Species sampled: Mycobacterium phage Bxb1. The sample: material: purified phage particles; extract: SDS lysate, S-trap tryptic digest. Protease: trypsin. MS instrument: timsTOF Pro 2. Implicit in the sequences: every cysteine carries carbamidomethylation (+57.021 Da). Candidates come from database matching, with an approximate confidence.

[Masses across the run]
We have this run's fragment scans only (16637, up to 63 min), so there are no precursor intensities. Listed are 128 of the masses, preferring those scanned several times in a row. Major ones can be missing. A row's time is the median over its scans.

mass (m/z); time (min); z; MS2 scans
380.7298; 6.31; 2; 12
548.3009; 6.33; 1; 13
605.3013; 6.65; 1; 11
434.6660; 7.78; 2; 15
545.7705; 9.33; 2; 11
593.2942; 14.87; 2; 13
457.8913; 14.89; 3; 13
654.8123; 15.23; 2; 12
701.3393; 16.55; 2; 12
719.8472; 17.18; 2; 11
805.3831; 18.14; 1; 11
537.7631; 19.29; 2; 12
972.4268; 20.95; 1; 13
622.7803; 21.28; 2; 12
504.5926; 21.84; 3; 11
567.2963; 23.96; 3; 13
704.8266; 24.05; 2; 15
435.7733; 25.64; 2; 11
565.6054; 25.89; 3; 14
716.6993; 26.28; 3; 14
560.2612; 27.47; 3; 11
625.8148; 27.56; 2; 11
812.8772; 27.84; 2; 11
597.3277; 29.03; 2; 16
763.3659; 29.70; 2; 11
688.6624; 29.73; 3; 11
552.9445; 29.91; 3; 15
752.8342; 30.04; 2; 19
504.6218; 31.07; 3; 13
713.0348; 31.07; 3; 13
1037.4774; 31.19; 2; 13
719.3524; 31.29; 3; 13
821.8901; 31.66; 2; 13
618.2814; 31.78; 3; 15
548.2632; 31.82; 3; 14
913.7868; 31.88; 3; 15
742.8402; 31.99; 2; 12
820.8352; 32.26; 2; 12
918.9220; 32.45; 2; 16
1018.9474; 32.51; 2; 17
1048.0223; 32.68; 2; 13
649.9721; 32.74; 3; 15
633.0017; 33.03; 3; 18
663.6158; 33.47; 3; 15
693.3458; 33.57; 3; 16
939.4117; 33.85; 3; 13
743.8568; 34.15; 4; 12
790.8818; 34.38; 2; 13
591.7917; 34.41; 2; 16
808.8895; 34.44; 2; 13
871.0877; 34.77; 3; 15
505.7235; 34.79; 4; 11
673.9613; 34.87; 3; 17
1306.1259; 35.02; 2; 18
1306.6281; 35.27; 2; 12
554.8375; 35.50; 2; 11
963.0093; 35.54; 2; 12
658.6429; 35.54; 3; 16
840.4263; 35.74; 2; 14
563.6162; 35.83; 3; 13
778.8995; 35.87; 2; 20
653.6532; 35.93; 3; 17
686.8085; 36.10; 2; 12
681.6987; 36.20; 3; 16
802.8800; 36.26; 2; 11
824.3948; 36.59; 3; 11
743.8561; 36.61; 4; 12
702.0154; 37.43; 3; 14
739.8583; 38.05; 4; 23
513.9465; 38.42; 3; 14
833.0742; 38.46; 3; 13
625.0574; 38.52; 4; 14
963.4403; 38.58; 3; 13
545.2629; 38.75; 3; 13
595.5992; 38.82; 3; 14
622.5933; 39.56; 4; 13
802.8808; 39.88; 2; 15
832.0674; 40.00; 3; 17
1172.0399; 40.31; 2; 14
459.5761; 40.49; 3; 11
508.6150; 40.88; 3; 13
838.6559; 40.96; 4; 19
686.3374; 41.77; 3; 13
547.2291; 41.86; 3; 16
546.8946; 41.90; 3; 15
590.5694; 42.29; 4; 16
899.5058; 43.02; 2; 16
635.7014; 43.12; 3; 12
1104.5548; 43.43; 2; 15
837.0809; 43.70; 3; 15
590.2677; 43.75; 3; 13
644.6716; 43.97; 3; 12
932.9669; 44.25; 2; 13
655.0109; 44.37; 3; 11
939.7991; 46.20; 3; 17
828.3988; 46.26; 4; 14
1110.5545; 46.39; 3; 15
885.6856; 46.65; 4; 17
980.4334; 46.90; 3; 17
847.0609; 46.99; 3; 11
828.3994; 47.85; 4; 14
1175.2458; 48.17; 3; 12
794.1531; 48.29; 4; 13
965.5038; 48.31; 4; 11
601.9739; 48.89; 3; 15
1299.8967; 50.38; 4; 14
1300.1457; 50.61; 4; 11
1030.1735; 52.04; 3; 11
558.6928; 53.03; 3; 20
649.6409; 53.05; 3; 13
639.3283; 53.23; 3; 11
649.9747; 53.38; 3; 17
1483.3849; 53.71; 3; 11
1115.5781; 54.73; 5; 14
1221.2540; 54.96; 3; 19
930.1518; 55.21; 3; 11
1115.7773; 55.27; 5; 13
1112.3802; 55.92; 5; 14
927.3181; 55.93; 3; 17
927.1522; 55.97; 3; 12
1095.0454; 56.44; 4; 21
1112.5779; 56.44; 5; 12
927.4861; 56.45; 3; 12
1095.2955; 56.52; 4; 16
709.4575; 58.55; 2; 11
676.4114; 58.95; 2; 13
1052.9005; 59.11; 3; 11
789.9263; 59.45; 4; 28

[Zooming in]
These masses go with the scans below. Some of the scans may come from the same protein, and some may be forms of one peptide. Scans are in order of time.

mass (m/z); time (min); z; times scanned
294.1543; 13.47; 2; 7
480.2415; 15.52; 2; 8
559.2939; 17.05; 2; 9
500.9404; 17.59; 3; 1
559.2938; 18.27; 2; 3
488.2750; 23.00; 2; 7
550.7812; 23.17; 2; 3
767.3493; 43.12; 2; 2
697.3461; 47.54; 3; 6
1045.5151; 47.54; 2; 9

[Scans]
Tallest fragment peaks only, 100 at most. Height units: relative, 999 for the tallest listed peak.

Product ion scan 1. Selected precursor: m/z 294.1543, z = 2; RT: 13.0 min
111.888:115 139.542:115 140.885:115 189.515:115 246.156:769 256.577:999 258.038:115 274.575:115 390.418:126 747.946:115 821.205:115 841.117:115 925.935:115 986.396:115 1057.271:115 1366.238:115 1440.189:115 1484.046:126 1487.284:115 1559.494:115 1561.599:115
Peak annotations: no assignments
Top candidate: unidentified

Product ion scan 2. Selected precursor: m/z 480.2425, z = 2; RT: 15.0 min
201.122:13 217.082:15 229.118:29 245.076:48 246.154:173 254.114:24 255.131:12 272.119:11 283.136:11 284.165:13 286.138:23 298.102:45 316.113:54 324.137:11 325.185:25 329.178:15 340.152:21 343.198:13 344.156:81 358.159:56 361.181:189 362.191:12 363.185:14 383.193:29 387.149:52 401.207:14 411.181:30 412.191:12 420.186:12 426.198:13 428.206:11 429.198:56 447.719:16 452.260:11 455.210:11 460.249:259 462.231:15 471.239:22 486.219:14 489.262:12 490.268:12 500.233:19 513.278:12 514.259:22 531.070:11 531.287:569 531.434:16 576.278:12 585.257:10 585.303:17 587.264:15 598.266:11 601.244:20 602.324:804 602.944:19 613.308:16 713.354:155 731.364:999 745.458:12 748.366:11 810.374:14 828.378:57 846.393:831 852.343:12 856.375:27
Peak annotations: 246.15 is y2 +AR, 361.18 is y3 +D, 460.25 is y4 +V, 531.29 is y5 +A, 602.32 is y6 +A, 731.36 is y7 +E, 846.39 is y8 +D, 229.12 is b2 +LD, 358.16 is b3 +E, 429.20 is b4 +A, 500.23 is b5 +A, 344.16 is y3-NH3, 513.28 is y5-H2O, 514.26 is y5-NH3, 585.30 is y6-NH3, 713.35 is y7-H2O, 828.38 is y8-H2O, 340.15 is b3-H2O, 411.18 is b4-H2O, 201.12 is a2, 471.24 is precursor-H2O(2+), 217.08 is DE-CO internal, 245.08 is DE internal, 286.14 is AVD internal, 298.10 is DEA-H2O internal, 316.11 is DEA internal, 387.15 is DEAA internal
Top candidate: LDEAAVDAR 0.99

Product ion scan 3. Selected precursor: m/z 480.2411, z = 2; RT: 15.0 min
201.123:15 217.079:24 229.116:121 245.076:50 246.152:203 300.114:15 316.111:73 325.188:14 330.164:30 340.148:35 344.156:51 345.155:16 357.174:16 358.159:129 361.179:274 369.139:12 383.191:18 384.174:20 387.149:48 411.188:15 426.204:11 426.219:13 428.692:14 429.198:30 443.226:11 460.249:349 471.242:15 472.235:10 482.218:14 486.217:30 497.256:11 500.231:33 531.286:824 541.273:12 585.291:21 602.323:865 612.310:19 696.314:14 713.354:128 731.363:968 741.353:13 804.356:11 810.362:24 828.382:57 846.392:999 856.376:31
The same precursor as scan 2 and at about the same time. The peaks in common include scan 2's b5, y2, y3, y4, y5, y6, y7 and y8.
Peak annotations: 246.15 is y2 +AR, 361.18 is y3 +D, 460.25 is y4 +V, 531.29 is y5 +A, 602.32 is y6 +A, 731.36 is y7 +E, 846.39 is y8 +D, 229.12 is b2 +LD, 358.16 is b3 +E, 429.20 is b4 +A, 500.23 is b5 +A, 344.16 is y3-NH3, 443.23 is y4-NH3, 585.29 is y6-NH3, 713.35 is y7-H2O, 828.38 is y8-H2O, 340.15 is b3-H2O, 411.19 is b4-H2O, 482.22 is b5-H2O, 696.31 is b7-H2O, 201.12 is a2, 330.16 is a3, 472.24 is a5, 217.08 is DE-CO internal, 245.08 is DE internal, 316.11 is DEA internal, 357.17 is AAVD internal, 387.15 is DEAA internal
Top candidate: LDEAAVDAR 0.99

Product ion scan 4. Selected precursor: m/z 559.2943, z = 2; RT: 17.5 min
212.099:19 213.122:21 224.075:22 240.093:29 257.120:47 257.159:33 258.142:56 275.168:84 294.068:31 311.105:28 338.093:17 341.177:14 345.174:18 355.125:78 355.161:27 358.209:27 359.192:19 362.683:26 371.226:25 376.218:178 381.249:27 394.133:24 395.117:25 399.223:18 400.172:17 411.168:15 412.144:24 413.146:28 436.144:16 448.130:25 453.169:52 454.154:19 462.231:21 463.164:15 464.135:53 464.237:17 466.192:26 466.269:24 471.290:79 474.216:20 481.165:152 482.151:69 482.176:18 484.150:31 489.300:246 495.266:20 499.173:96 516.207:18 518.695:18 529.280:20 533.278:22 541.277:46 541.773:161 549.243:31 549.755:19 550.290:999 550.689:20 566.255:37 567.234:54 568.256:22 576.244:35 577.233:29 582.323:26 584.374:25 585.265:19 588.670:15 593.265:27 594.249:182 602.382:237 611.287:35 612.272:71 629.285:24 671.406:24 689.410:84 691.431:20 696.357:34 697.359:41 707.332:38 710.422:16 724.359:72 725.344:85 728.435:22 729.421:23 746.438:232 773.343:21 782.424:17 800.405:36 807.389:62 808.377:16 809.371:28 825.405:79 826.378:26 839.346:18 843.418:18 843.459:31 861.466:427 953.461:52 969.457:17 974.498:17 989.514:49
Peak annotations: 275.17 is y2 +QK, 376.22 is y3 +T, 489.30 is y4 +L, 602.38 is y5 +I, 689.41 is y6 +S, 746.44 is y7 +G, 861.47 is y8 +D, 989.51 is y9 +Q, 495.27 is y9(2+), 257.12 is b2 +QQ, 516.21 is b5 +DGS, 629.29 is b6 +I, 843.42 is b8 +LT, 257.16 is y2-H2O, 258.14 is y2-NH3, 358.21 is y3-H2O, 359.19 is y3-NH3, 471.29 is y4-H2O, 584.37 is y5-H2O, 671.41 is y6-H2O, 728.44 is y7-H2O, 729.42 is y7-NH3, 843.46 is y8-H2O, 240.09 is b2-NH3, 355.13 is b3-NH3, 411.17 is b4-H2O, 412.14 is b4-NH3, 499.17 is b5-NH3, 611.29 is b6-H2O, 612.27 is b6-NH3, 724.36 is b7-H2O, 725.34 is b7-NH3, 825.41 is b8-H2O, 826.38 is b8-NH3, 953.46 is b9-H2O, 550.29 is precursor-H2O(2+), 371.23 is GSIL internal
Top candidate: QQDGSILTQK 0.99

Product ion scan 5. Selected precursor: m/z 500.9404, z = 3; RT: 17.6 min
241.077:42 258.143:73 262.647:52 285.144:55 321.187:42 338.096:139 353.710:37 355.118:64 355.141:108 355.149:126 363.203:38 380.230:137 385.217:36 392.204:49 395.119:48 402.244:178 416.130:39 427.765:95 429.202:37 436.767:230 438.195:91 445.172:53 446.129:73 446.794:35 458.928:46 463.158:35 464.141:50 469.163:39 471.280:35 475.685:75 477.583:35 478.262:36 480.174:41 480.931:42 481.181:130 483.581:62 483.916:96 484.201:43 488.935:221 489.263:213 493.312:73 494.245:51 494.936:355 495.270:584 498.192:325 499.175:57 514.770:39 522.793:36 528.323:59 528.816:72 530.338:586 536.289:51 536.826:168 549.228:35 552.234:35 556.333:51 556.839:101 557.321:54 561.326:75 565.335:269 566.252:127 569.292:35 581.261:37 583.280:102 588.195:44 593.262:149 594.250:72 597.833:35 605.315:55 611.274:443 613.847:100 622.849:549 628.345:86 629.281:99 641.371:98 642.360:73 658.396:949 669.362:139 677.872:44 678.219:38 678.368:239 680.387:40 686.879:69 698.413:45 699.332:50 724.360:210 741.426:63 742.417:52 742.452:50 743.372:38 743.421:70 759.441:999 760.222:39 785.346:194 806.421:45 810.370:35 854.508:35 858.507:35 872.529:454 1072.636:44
Compared with scan 4, this peptide measures about 383.23 Da heavier. The peaks in common include scan 4's b6. Shifted by that mass, divided by the ion's charge: that scan's y2 to 658.40 (y5 here), y3 to 759.44 (y6 here), y4 to 872.53 (y7 here), y6 to 1072.64 (y9 here), y9(2+) to 686.88 (y12(2+) here).
Peak annotations: 402.24 is y3 +QVR, 530.34 is y4 +K, 658.40 is y5 +Q, 759.44 is y6 +T, 380.23 is y6(2+), 872.53 is y7 +L, 436.77 is y7(2+), 493.31 is y8(2+) +I, 1072.64 is y9 +S, 536.83 is y9(2+), 565.34 is y10(2+) +G, 622.85 is y11(2+) +D, 686.88 is y12(2+) +Q, 629.28 is b6, 385.22 is y3-NH3, 641.37 is y5-NH3, 321.19 is y5-NH3(2+), 741.43 is y6-H2O, 742.42 is y6-NH3, 854.51 is y7-H2O, 427.77 is y7-H2O(2+), 556.33 is y10-H2O(2+), 613.85 is y11-H2O(2+), 677.87 is y12-H2O(2+), 678.37 is y12-NH3(2+), 498.19 is b5-H2O, 499.18 is b5-NH3, 611.27 is b6-H2O, 724.36 is b7-H2O, 605.32 is b11-H2O(2+), 494.94 is precursor-H2O(3+), 495.27 is precursor-NH3(3+), 258.14 is GSI internal
Top candidate: QQDGSILTQKQVR 0.99

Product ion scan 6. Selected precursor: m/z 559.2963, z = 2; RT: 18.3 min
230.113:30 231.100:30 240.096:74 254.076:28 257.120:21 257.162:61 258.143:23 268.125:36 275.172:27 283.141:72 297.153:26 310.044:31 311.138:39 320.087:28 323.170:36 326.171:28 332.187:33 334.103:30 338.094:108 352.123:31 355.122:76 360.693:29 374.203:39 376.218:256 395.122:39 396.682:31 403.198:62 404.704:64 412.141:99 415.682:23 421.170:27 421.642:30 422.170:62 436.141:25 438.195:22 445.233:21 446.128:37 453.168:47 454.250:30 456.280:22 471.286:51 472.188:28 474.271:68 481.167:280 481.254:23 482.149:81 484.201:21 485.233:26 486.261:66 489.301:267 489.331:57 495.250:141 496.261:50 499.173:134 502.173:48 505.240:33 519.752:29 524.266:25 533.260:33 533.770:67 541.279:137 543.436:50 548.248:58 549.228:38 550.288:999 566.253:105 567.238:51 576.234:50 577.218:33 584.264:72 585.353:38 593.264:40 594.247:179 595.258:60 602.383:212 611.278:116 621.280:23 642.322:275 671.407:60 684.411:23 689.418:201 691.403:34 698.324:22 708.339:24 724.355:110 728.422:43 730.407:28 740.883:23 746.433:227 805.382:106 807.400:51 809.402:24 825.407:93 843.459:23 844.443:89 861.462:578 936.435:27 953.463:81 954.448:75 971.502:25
The same precursor as scan 4. Recurring here: scan 4's b2, y2, y3, y4, y5, y6, y7 and y8.
Peak annotations: 275.17 is y2 +QK, 376.22 is y3 +T, 489.30 is y4 +L, 602.38 is y5 +I, 689.42 is y6 +S, 746.43 is y7 +G, 861.46 is y8 +D, 257.12 is b2 +QQ, 258.14 is y2-NH3, 471.29 is y4-H2O, 585.35 is y5-NH3, 671.41 is y6-H2O, 728.42 is y7-H2O, 843.46 is y8-H2O, 844.44 is y8-NH3, 971.50 is y9-H2O, 486.26 is y9-H2O(2+), 240.10 is b2-NH3, 355.12 is b3-NH3, 412.14 is b4-NH3, 499.17 is b5-NH3, 611.28 is b6-H2O, 724.36 is b7-H2O, 825.41 is b8-H2O, 953.46 is b9-H2O, 954.45 is b9-NH3, 550.29 is precursor-H2O(2+), 230.11 is TQ internal, 456.28 is ILTQ internal
Top candidate: QQDGSILTQK 0.99

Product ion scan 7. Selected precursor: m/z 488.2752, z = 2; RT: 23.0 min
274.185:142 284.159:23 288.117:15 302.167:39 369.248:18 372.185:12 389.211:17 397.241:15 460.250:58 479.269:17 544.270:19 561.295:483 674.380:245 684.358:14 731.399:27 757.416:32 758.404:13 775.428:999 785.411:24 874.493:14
Peak annotations: 274.19 is y2 +VR, 389.21 is y3 +D, 460.25 is y4 +A, 561.30 is y5 +T, 674.38 is y6 +I, 775.43 is y7 +T, 874.49 is y8 +V, 302.17 is b3 +TVT, 372.19 is y3-NH3, 544.27 is y5-NH3, 757.42 is y7-H2O, 758.40 is y7-NH3, 284.16 is b3-H2O, 397.24 is b4-H2O, 684.36 is b7-H2O, 479.27 is precursor-H2O(2+), 288.12 is TAD internal
Top candidate: TVTITADVR 0.99

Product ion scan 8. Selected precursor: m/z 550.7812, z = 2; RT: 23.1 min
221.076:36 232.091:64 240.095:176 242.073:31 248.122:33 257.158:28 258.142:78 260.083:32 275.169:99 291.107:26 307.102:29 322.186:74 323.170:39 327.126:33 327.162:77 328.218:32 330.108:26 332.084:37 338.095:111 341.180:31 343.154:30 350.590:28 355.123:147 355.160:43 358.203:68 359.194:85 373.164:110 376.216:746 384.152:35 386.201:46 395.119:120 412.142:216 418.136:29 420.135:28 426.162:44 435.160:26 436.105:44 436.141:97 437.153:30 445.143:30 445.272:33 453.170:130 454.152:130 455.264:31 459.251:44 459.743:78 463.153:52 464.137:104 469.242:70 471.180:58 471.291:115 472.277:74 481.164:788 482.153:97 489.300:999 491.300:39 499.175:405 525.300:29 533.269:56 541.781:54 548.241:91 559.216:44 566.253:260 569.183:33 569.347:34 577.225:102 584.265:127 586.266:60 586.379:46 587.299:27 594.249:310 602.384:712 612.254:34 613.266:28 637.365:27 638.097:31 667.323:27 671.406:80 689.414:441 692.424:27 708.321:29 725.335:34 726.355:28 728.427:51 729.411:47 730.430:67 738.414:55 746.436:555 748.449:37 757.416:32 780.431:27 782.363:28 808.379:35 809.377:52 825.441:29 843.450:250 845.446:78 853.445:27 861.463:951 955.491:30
Against scan 4, the neutral mass is about 17.03 Da lighter. Shared peaks include that scan's y2, y3, y4, y5, y6, y7 and y8. Shifted by that mass: scan 4's b2 to 240.10, b5 to 499.18, b6 to 612.25.
Peak annotations: 275.17 is y2 +QK, 376.22 is y3 +T, 489.30 is y4 +L, 602.38 is y5 +I, 689.41 is y6 +S, 746.44 is y7 +G, 861.46 is y8 +D, 240.10 is b2 +(-17.03)-QQ, 355.12 is b3 +D, 412.14 is b4 +G, 499.18 is b5 +S, 612.25 is b6 +I, 725.34 is b7 +L, 257.16 is y2-H2O, 258.14 is y2-NH3, 358.20 is y3-H2O, 359.19 is y3-NH3, 471.29 is y4-H2O, 472.28 is y4-NH3, 671.41 is y6-H2O, 728.43 is y7-H2O, 729.41 is y7-NH3, 843.45 is y8-H2O, 338.10 is b3-NH3, 395.12 is b4-NH3, 481.16 is b5-H2O, 482.15 is b5-NH3, 594.25 is b6-H2O, 708.32 is b7-NH3, 808.38 is b8-H2O, 327.13 is a3, 471.18 is a5, 584.27 is a6, 541.78 is precursor-H2O(2+), 328.22 is ILT internal
Top candidate: (-17.03)-QQDGSILTQK 0.99

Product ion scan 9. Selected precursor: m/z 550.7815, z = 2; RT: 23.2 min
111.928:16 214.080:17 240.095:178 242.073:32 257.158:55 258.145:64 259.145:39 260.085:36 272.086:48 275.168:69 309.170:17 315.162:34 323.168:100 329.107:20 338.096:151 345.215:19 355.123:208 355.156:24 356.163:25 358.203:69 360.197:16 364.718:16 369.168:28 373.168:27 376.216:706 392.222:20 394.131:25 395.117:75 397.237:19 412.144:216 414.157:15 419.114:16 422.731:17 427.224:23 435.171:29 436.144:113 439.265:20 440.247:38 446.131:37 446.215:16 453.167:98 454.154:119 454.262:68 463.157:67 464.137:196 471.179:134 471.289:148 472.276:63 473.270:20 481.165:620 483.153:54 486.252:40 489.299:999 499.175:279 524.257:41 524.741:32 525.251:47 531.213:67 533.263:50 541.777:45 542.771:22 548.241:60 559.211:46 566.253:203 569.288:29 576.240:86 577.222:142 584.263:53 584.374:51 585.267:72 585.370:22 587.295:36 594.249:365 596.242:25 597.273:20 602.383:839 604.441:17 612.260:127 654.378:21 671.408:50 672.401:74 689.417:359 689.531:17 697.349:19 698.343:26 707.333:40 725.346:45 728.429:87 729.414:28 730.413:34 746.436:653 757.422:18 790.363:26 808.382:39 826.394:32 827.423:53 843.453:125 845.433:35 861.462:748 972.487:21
Same precursor as scan 8 and at about the same time. The peaks in common include that scan's b7, y2, y3, y4, y5, y6, y7 and y8.
Peak annotations: 275.17 is y2 +QK, 376.22 is y3 +T, 489.30 is y4 +L, 602.38 is y5 +I, 689.42 is y6 +S, 345.22 is y6(2+), 746.44 is y7 +G, 861.46 is y8 +D, 240.10 is b2 +(-17.03)-QQ, 355.12 is b3 +D, 412.14 is b4 +G, 499.18 is b5 +S, 612.26 is b6 +I, 725.35 is b7 +L, 826.39 is b8 +T, 257.16 is y2-H2O, 258.15 is y2-NH3, 358.20 is y3-H2O, 471.29 is y4-H2O, 472.28 is y4-NH3, 584.37 is y5-H2O, 671.41 is y6-H2O, 728.43 is y7-H2O, 729.41 is y7-NH3, 364.72 is y7-H2O(2+), 843.45 is y8-H2O, 972.49 is y9-NH3, 338.10 is b3-NH3, 394.13 is b4-H2O, 395.12 is b4-NH3, 481.17 is b5-H2O, 594.25 is b6-H2O, 707.33 is b7-H2O, 808.38 is b8-H2O, 471.18 is a5, 584.26 is a6, 697.35 is a7, 541.78 is precursor-H2O(2+), 260.09 is DGS internal, 373.17 is DGSI internal
Top candidate: (-17.03)-QQDGSILTQK 0.99

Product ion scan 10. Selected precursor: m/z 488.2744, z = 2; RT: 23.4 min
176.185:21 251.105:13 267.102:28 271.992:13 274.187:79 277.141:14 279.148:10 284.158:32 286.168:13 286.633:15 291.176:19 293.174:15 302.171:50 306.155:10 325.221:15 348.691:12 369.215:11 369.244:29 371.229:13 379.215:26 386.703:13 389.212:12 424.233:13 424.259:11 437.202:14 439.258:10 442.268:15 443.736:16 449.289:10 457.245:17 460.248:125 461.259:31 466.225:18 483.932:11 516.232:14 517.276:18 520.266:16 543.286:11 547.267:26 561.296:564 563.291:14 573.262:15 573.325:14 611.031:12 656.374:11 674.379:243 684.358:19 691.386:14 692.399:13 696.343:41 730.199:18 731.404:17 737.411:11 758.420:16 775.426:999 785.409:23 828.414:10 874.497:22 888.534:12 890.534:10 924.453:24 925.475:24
The same precursor as scan 7 and at about the same time. Shared peaks include that scan's b3, y2, y3, y4, y5, y6, y7 and y8.
Peak annotations: 274.19 is y2 +VR, 389.21 is y3 +D, 460.25 is y4 +A, 561.30 is y5 +T, 674.38 is y6 +I, 775.43 is y7 +T, 874.50 is y8 +V, 302.17 is b3 +TVT, 543.29 is y5-H2O, 656.37 is y6-H2O, 379.22 is y7-H2O(2+), 284.16 is b3-H2O, 684.36 is b7-H2O
Top candidate: TVTITADVR 0.99

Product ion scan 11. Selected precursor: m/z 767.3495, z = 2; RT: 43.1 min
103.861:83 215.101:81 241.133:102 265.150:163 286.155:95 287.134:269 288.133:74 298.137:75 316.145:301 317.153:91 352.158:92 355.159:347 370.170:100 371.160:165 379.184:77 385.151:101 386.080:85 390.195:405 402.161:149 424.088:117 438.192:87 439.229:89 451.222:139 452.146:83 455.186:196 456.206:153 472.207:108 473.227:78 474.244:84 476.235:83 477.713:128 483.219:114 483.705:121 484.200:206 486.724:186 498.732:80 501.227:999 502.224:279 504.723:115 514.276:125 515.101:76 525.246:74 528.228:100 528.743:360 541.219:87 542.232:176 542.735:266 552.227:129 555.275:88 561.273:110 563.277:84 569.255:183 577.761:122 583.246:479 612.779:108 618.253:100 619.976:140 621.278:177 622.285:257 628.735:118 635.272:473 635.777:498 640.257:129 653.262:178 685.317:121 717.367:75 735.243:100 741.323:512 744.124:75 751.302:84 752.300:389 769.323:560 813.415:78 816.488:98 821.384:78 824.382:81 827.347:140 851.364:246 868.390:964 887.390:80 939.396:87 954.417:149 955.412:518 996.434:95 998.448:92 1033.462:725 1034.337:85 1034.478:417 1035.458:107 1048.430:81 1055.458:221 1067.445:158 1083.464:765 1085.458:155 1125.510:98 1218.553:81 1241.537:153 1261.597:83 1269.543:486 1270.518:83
Peak annotations: 265.15 is y2 +VF, 451.22 is y3 +W, 821.38 is y6 +NQQ, 1033.46 is y8 +PD, 1218.55 is y10 +GQ, 215.10 is b2 +DV, 316.15 is b3 +T, 501.23 is b5 +GQ, 827.35 is b8 +PDN, 955.41 is b9 +Q, 1083.46 is b10 +Q, 1269.54 is b11 +W, 298.14 is b3-H2O, 355.16 is b4-H2O, 483.22 is b5-H2O, 484.20 is b5-NH3, 287.13 is TGQ internal, 455.19 is QPDN internal, 583.25 is PDNQQ internal, 769.32 is PDNQQW internal
Top candidate: DVTGQPDNQQWVF 0.99

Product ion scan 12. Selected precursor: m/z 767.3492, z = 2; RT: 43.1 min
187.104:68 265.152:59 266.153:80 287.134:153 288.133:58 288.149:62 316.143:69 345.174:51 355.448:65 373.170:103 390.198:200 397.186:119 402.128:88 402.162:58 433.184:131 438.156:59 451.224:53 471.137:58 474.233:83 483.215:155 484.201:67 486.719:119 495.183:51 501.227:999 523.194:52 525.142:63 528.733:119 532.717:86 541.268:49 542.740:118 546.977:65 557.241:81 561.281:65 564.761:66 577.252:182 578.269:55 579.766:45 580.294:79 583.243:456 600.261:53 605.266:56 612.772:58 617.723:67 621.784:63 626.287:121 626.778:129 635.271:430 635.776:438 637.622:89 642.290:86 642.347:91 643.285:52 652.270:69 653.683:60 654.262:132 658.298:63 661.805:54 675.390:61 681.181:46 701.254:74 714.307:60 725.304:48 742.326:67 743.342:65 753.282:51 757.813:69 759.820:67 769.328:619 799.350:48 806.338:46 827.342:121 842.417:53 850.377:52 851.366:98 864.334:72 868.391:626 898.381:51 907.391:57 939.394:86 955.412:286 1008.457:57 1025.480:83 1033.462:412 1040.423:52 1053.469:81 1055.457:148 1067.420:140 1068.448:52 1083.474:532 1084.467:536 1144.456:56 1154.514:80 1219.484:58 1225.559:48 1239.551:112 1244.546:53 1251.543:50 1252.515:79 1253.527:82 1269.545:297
Same precursor as scan 11 and at about the same time. Recurring here: scan 11's b5, b8, b9, b10, b11, y2, y3 and y8.
Peak annotations: 265.15 is y2 +VF, 451.22 is y3 +W, 1033.46 is y8, 316.14 is b3 +DVT, 373.17 is b4 +G, 501.23 is b5 +Q, 827.34 is b8 +PDN, 955.41 is b9 +Q, 1083.47 is b10 +Q, 1269.55 is b11 +W, 561.28 is y4-H2O, 483.22 is b5-H2O, 484.20 is b5-NH3, 1251.54 is b11-H2O, 1252.52 is b11-NH3, 187.10 is a2, 288.15 is a3, 345.17 is a4, 799.35 is a8, 287.13 is TGQ internal, 557.24 is NQQW internal, 583.24 is PDNQQ internal, 1253.53 is b11-NH3 13C
Top candidate: DVTGQPDNQQWVF 0.99

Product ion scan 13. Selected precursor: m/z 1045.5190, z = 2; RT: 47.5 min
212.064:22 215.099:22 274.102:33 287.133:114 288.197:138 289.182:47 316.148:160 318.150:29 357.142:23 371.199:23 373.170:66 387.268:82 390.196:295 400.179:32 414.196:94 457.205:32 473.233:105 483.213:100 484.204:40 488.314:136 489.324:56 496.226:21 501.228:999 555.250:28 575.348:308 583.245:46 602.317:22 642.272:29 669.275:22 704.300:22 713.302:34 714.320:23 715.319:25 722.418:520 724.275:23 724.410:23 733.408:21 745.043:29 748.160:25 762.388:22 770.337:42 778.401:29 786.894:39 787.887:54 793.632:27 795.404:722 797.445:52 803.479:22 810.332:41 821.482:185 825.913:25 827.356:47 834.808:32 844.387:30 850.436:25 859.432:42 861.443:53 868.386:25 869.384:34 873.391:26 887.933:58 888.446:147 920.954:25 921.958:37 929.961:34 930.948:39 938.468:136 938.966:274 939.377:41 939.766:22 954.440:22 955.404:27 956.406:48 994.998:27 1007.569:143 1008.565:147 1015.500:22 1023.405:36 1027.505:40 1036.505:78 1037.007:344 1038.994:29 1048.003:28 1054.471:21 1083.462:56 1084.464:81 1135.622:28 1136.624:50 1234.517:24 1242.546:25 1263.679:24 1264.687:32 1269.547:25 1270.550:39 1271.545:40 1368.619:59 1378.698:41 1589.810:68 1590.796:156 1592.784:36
Compared with scan 11, this peptide measures about 556.34 Da heavier. The peaks in common include scan 11's b2, b3, b5, b8, b9, b10 and b11. Moved by the same mass: that scan's y2 to 821.48 (y7 here), y3 to 1007.57 (y8 here), y8 to 1589.81 (y13 here).
Peak annotations: 387.27 is y3 +VLR, 488.31 is y4 +T, 575.35 is y5 +S, 722.42 is y6 +F, 821.48 is y7 +V, 1007.57 is y8 +W, 1135.62 is y9 +Q, 1263.68 is y10 +Q, 1589.81 is y13 +PDN, 795.40 is y13(2+), 859.43 is y14(2+) +Q, 887.93 is y15(2+) +G, 938.47 is y16(2+) +T, 215.10 is b2 +DV, 316.15 is b3 +T, 373.17 is b4 +G, 501.23 is b5 +Q, 713.30 is b7 +PD, 827.36 is b8 +N, 955.40 is b9 +Q, 1083.46 is b10 +Q, 1269.55 is b11 +W, 1368.62 is b12 +V, 803.48 is y7-H2O, 786.89 is y13-NH3(2+), 850.44 is y14-H2O(2+), 929.96 is y16-NH3(2+), 483.21 is b5-H2O, 484.20 is b5-NH3, 810.33 is b8-NH3, 473.23 is a5, 1036.51 is precursor-H2O(2+), 1037.01 is precursor-NH3(2+), 287.13 is TGQ internal, 583.25 is PDNQQ internal, 938.97 is y16(2+) 13C, 1008.57 is y8 13C, 1264.69 is y10 13C
Top candidate: DVTGQPDNQQWVFSTVLR 0.99

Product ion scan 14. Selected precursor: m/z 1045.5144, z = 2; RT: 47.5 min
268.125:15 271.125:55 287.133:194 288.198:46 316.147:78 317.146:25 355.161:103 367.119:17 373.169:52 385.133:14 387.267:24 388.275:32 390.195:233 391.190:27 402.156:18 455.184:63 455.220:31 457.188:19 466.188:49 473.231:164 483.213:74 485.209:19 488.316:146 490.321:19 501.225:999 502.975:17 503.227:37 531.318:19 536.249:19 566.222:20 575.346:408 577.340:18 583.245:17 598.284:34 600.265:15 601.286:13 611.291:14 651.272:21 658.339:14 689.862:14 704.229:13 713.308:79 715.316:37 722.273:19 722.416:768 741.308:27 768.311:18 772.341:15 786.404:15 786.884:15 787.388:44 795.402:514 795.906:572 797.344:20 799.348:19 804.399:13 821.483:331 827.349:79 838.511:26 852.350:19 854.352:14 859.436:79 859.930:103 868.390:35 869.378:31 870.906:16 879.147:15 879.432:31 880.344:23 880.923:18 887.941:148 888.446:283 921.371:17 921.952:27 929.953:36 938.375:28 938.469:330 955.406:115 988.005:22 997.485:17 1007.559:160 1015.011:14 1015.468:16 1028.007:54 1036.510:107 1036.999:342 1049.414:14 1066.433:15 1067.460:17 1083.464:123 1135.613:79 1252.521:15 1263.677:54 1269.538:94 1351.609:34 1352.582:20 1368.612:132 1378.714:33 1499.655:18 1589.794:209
Same precursor as scan 13 and at about the same time. Shared peaks include that scan's y8, y9, y10, y13, y13(2+), y14(2+), y15(2+) and y16(2+).
Peak annotations: 288.20 is y2 +LR, 387.27 is y3 +V, 488.32 is y4 +T, 575.35 is y5 +S, 722.42 is y6 +F, 821.48 is y7 +V, 1007.56 is y8 +W, 1135.61 is y9 +Q, 1263.68 is y10 +Q, 1589.79 is y13 +PDN, 795.40 is y13(2+), 859.44 is y14(2+) +Q, 887.94 is y15(2+) +G, 938.47 is y16(2+) +T, 988.01 is y17(2+) +V, 316.15 is b3 +DVT, 373.17 is b4 +G, 501.23 is b5 +Q, 598.28 is b6 +P, 713.31 is b7 +D, 827.35 is b8 +N, 955.41 is b9 +Q, 1083.46 is b10 +Q, 1269.54 is b11 +W, 1368.61 is b12 +V, 786.40 is y13-H2O(2+), 786.88 is y13-NH3(2+), 879.43 is y15-NH3(2+), 929.95 is y16-NH3(2+), 355.16 is b4-H2O, 483.21 is b5-H2O, 938.38 is b9-NH3, 1066.43 is b10-NH3, 1252.52 is b11-NH3, 473.23 is a5, 799.35 is a8, 1036.51 is precursor-H2O(2+), 1037.00 is precursor-NH3(2+), 287.13 is TGQ internal, 455.18 is QPDN internal, 583.25 is PDNQQ internal, 795.91 is y13(2+) 13C, 859.93 is y14(2+) 13C, 888.45 is y15(2+) 13C
Top candidate: DVTGQPDNQQWVFSTVLR 0.99

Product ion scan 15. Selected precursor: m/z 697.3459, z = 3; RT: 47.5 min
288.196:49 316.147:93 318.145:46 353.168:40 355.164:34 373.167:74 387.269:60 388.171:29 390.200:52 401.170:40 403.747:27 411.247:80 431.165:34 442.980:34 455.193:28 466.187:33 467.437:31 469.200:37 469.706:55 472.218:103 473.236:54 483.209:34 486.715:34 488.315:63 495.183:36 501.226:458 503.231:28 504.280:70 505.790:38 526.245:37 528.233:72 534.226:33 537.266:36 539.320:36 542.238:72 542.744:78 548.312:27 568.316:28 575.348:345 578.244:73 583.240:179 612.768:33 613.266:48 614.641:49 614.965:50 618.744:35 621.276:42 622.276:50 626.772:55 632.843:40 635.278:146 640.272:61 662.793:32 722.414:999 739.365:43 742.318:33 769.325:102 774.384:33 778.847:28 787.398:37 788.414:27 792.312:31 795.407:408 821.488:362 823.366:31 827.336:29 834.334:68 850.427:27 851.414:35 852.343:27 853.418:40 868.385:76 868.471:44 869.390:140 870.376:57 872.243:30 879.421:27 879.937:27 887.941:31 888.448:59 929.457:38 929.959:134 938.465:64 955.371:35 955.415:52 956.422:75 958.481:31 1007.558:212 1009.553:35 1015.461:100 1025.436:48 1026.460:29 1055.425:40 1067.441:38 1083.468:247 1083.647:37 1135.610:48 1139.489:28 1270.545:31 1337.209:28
The same neutral mass as scan 14, at another charge and at about the same time. The peaks in common include that scan's y5, y6, y7, y8, y9, y13(2+), y15(2+) and y16(2+).
Peak annotations: 288.20 is y2 +LR, 387.27 is y3 +V, 488.32 is y4 +T, 575.35 is y5 +S, 722.41 is y6 +F, 821.49 is y7 +V, 411.25 is y7(2+), 1007.56 is y8 +W, 504.28 is y8(2+), 1135.61 is y9 +Q, 568.32 is y9(2+), 795.41 is y13(2+), 887.94 is y15(2+) +GQ, 938.47 is y16(2+) +T, 316.15 is b3 +DVT, 373.17 is b4 +G, 501.23 is b5 +Q, 827.34 is b8 +PDN, 955.42 is b9 +Q, 1083.47 is b10 +Q, 850.43 is y14-H2O(2+), 879.42 is y15-NH3(2+), 929.46 is y16-H2O(2+), 929.96 is y16-NH3(2+), 355.16 is b4-H2O, 483.21 is b5-H2O, 473.24 is a5, 583.24 is PDNQQ internal, 769.33 is PDNQQW internal, 888.45 is y15(2+) 13C
Top candidate: DVTGQPDNQQWVFSTVLR 0.99

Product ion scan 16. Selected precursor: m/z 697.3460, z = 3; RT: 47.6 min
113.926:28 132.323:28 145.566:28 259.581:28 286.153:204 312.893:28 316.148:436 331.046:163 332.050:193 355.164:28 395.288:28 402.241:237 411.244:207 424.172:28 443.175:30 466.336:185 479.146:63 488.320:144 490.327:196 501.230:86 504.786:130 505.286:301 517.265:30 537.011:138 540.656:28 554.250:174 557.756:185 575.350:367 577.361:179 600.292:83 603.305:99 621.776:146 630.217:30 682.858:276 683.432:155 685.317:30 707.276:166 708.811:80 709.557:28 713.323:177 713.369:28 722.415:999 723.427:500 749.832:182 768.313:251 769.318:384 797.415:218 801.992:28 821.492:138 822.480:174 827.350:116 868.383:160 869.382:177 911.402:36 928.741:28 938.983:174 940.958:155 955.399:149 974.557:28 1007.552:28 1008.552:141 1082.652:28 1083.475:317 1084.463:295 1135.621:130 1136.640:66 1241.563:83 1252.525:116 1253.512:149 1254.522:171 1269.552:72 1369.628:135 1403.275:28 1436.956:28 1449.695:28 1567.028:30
Same precursor as scan 15 and at about the same time. Shared peaks include that scan's b10, y4, y5, y6, y7, y7(2+), y8 and y9.
Peak annotations: 488.32 is y4, 575.35 is y5 +S, 722.42 is y6 +F, 821.49 is y7 +V, 411.24 is y7(2+), 1007.55 is y8 +W, 1135.62 is y9 +Q, 316.15 is b3 +DVT, 501.23 is b5 +GQ, 713.32 is b7 +PD, 827.35 is b8 +N, 955.40 is b9 +Q, 1083.48 is b10 +Q, 1269.55 is b11 +W, 402.24 is y7-H2O(2+), 355.16 is b4-H2O, 1252.53 is b11-NH3, 685.32 is a7
Top candidate: DVTGQPDNQQWVFSTVLR 0.99

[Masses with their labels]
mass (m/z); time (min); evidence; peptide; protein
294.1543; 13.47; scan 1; unassigned; -
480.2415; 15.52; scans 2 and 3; LDEAAVDAR; Minor tail protein gp31 C-terminal domain-containing protein (Q9B0B7)
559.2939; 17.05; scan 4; QQDGSILTQK; Minor tail protein gp31 C-terminal domain-containing protein (Q9B0B7)
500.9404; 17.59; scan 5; QQDGSILTQKQVR; Minor tail protein gp31 C-terminal domain-containing protein (Q9B0B7)
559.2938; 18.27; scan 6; QQDGSILTQK; Minor tail protein gp31 C-terminal domain-containing protein (Q9B0B7)
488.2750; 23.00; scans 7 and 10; TVTITADVR; Minor tail protein gp31 C-terminal domain-containing protein (Q9B0B7)
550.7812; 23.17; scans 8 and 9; (-17.03)-QQDGSILTQK; Minor tail protein gp31 C-terminal domain-containing protein (Q9B0B7)
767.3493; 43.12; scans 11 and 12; DVTGQPDNQQWVF; Minor tail protein gp31 C-terminal domain-containing protein (Q9B0B7)
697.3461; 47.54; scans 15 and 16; DVTGQPDNQQWVFSTVLR; Minor tail protein gp31 C-terminal domain-containing protein (Q9B0B7)
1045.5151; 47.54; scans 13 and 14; DVTGQPDNQQWVFSTVLR; Minor tail protein gp31 C-terminal domain-containing protein (Q9B0B7)

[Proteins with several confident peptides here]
- Scans 2, 3, 4, 5, 6, 7, 8, 9, 10, 11, 12, 13, 14, 15 and 16: 6 peptides of Minor tail protein gp31 C-terminal domain-containing protein (4, Q9B0B7). These scans cover residues 2-41 and 192-200 of its 356 residues.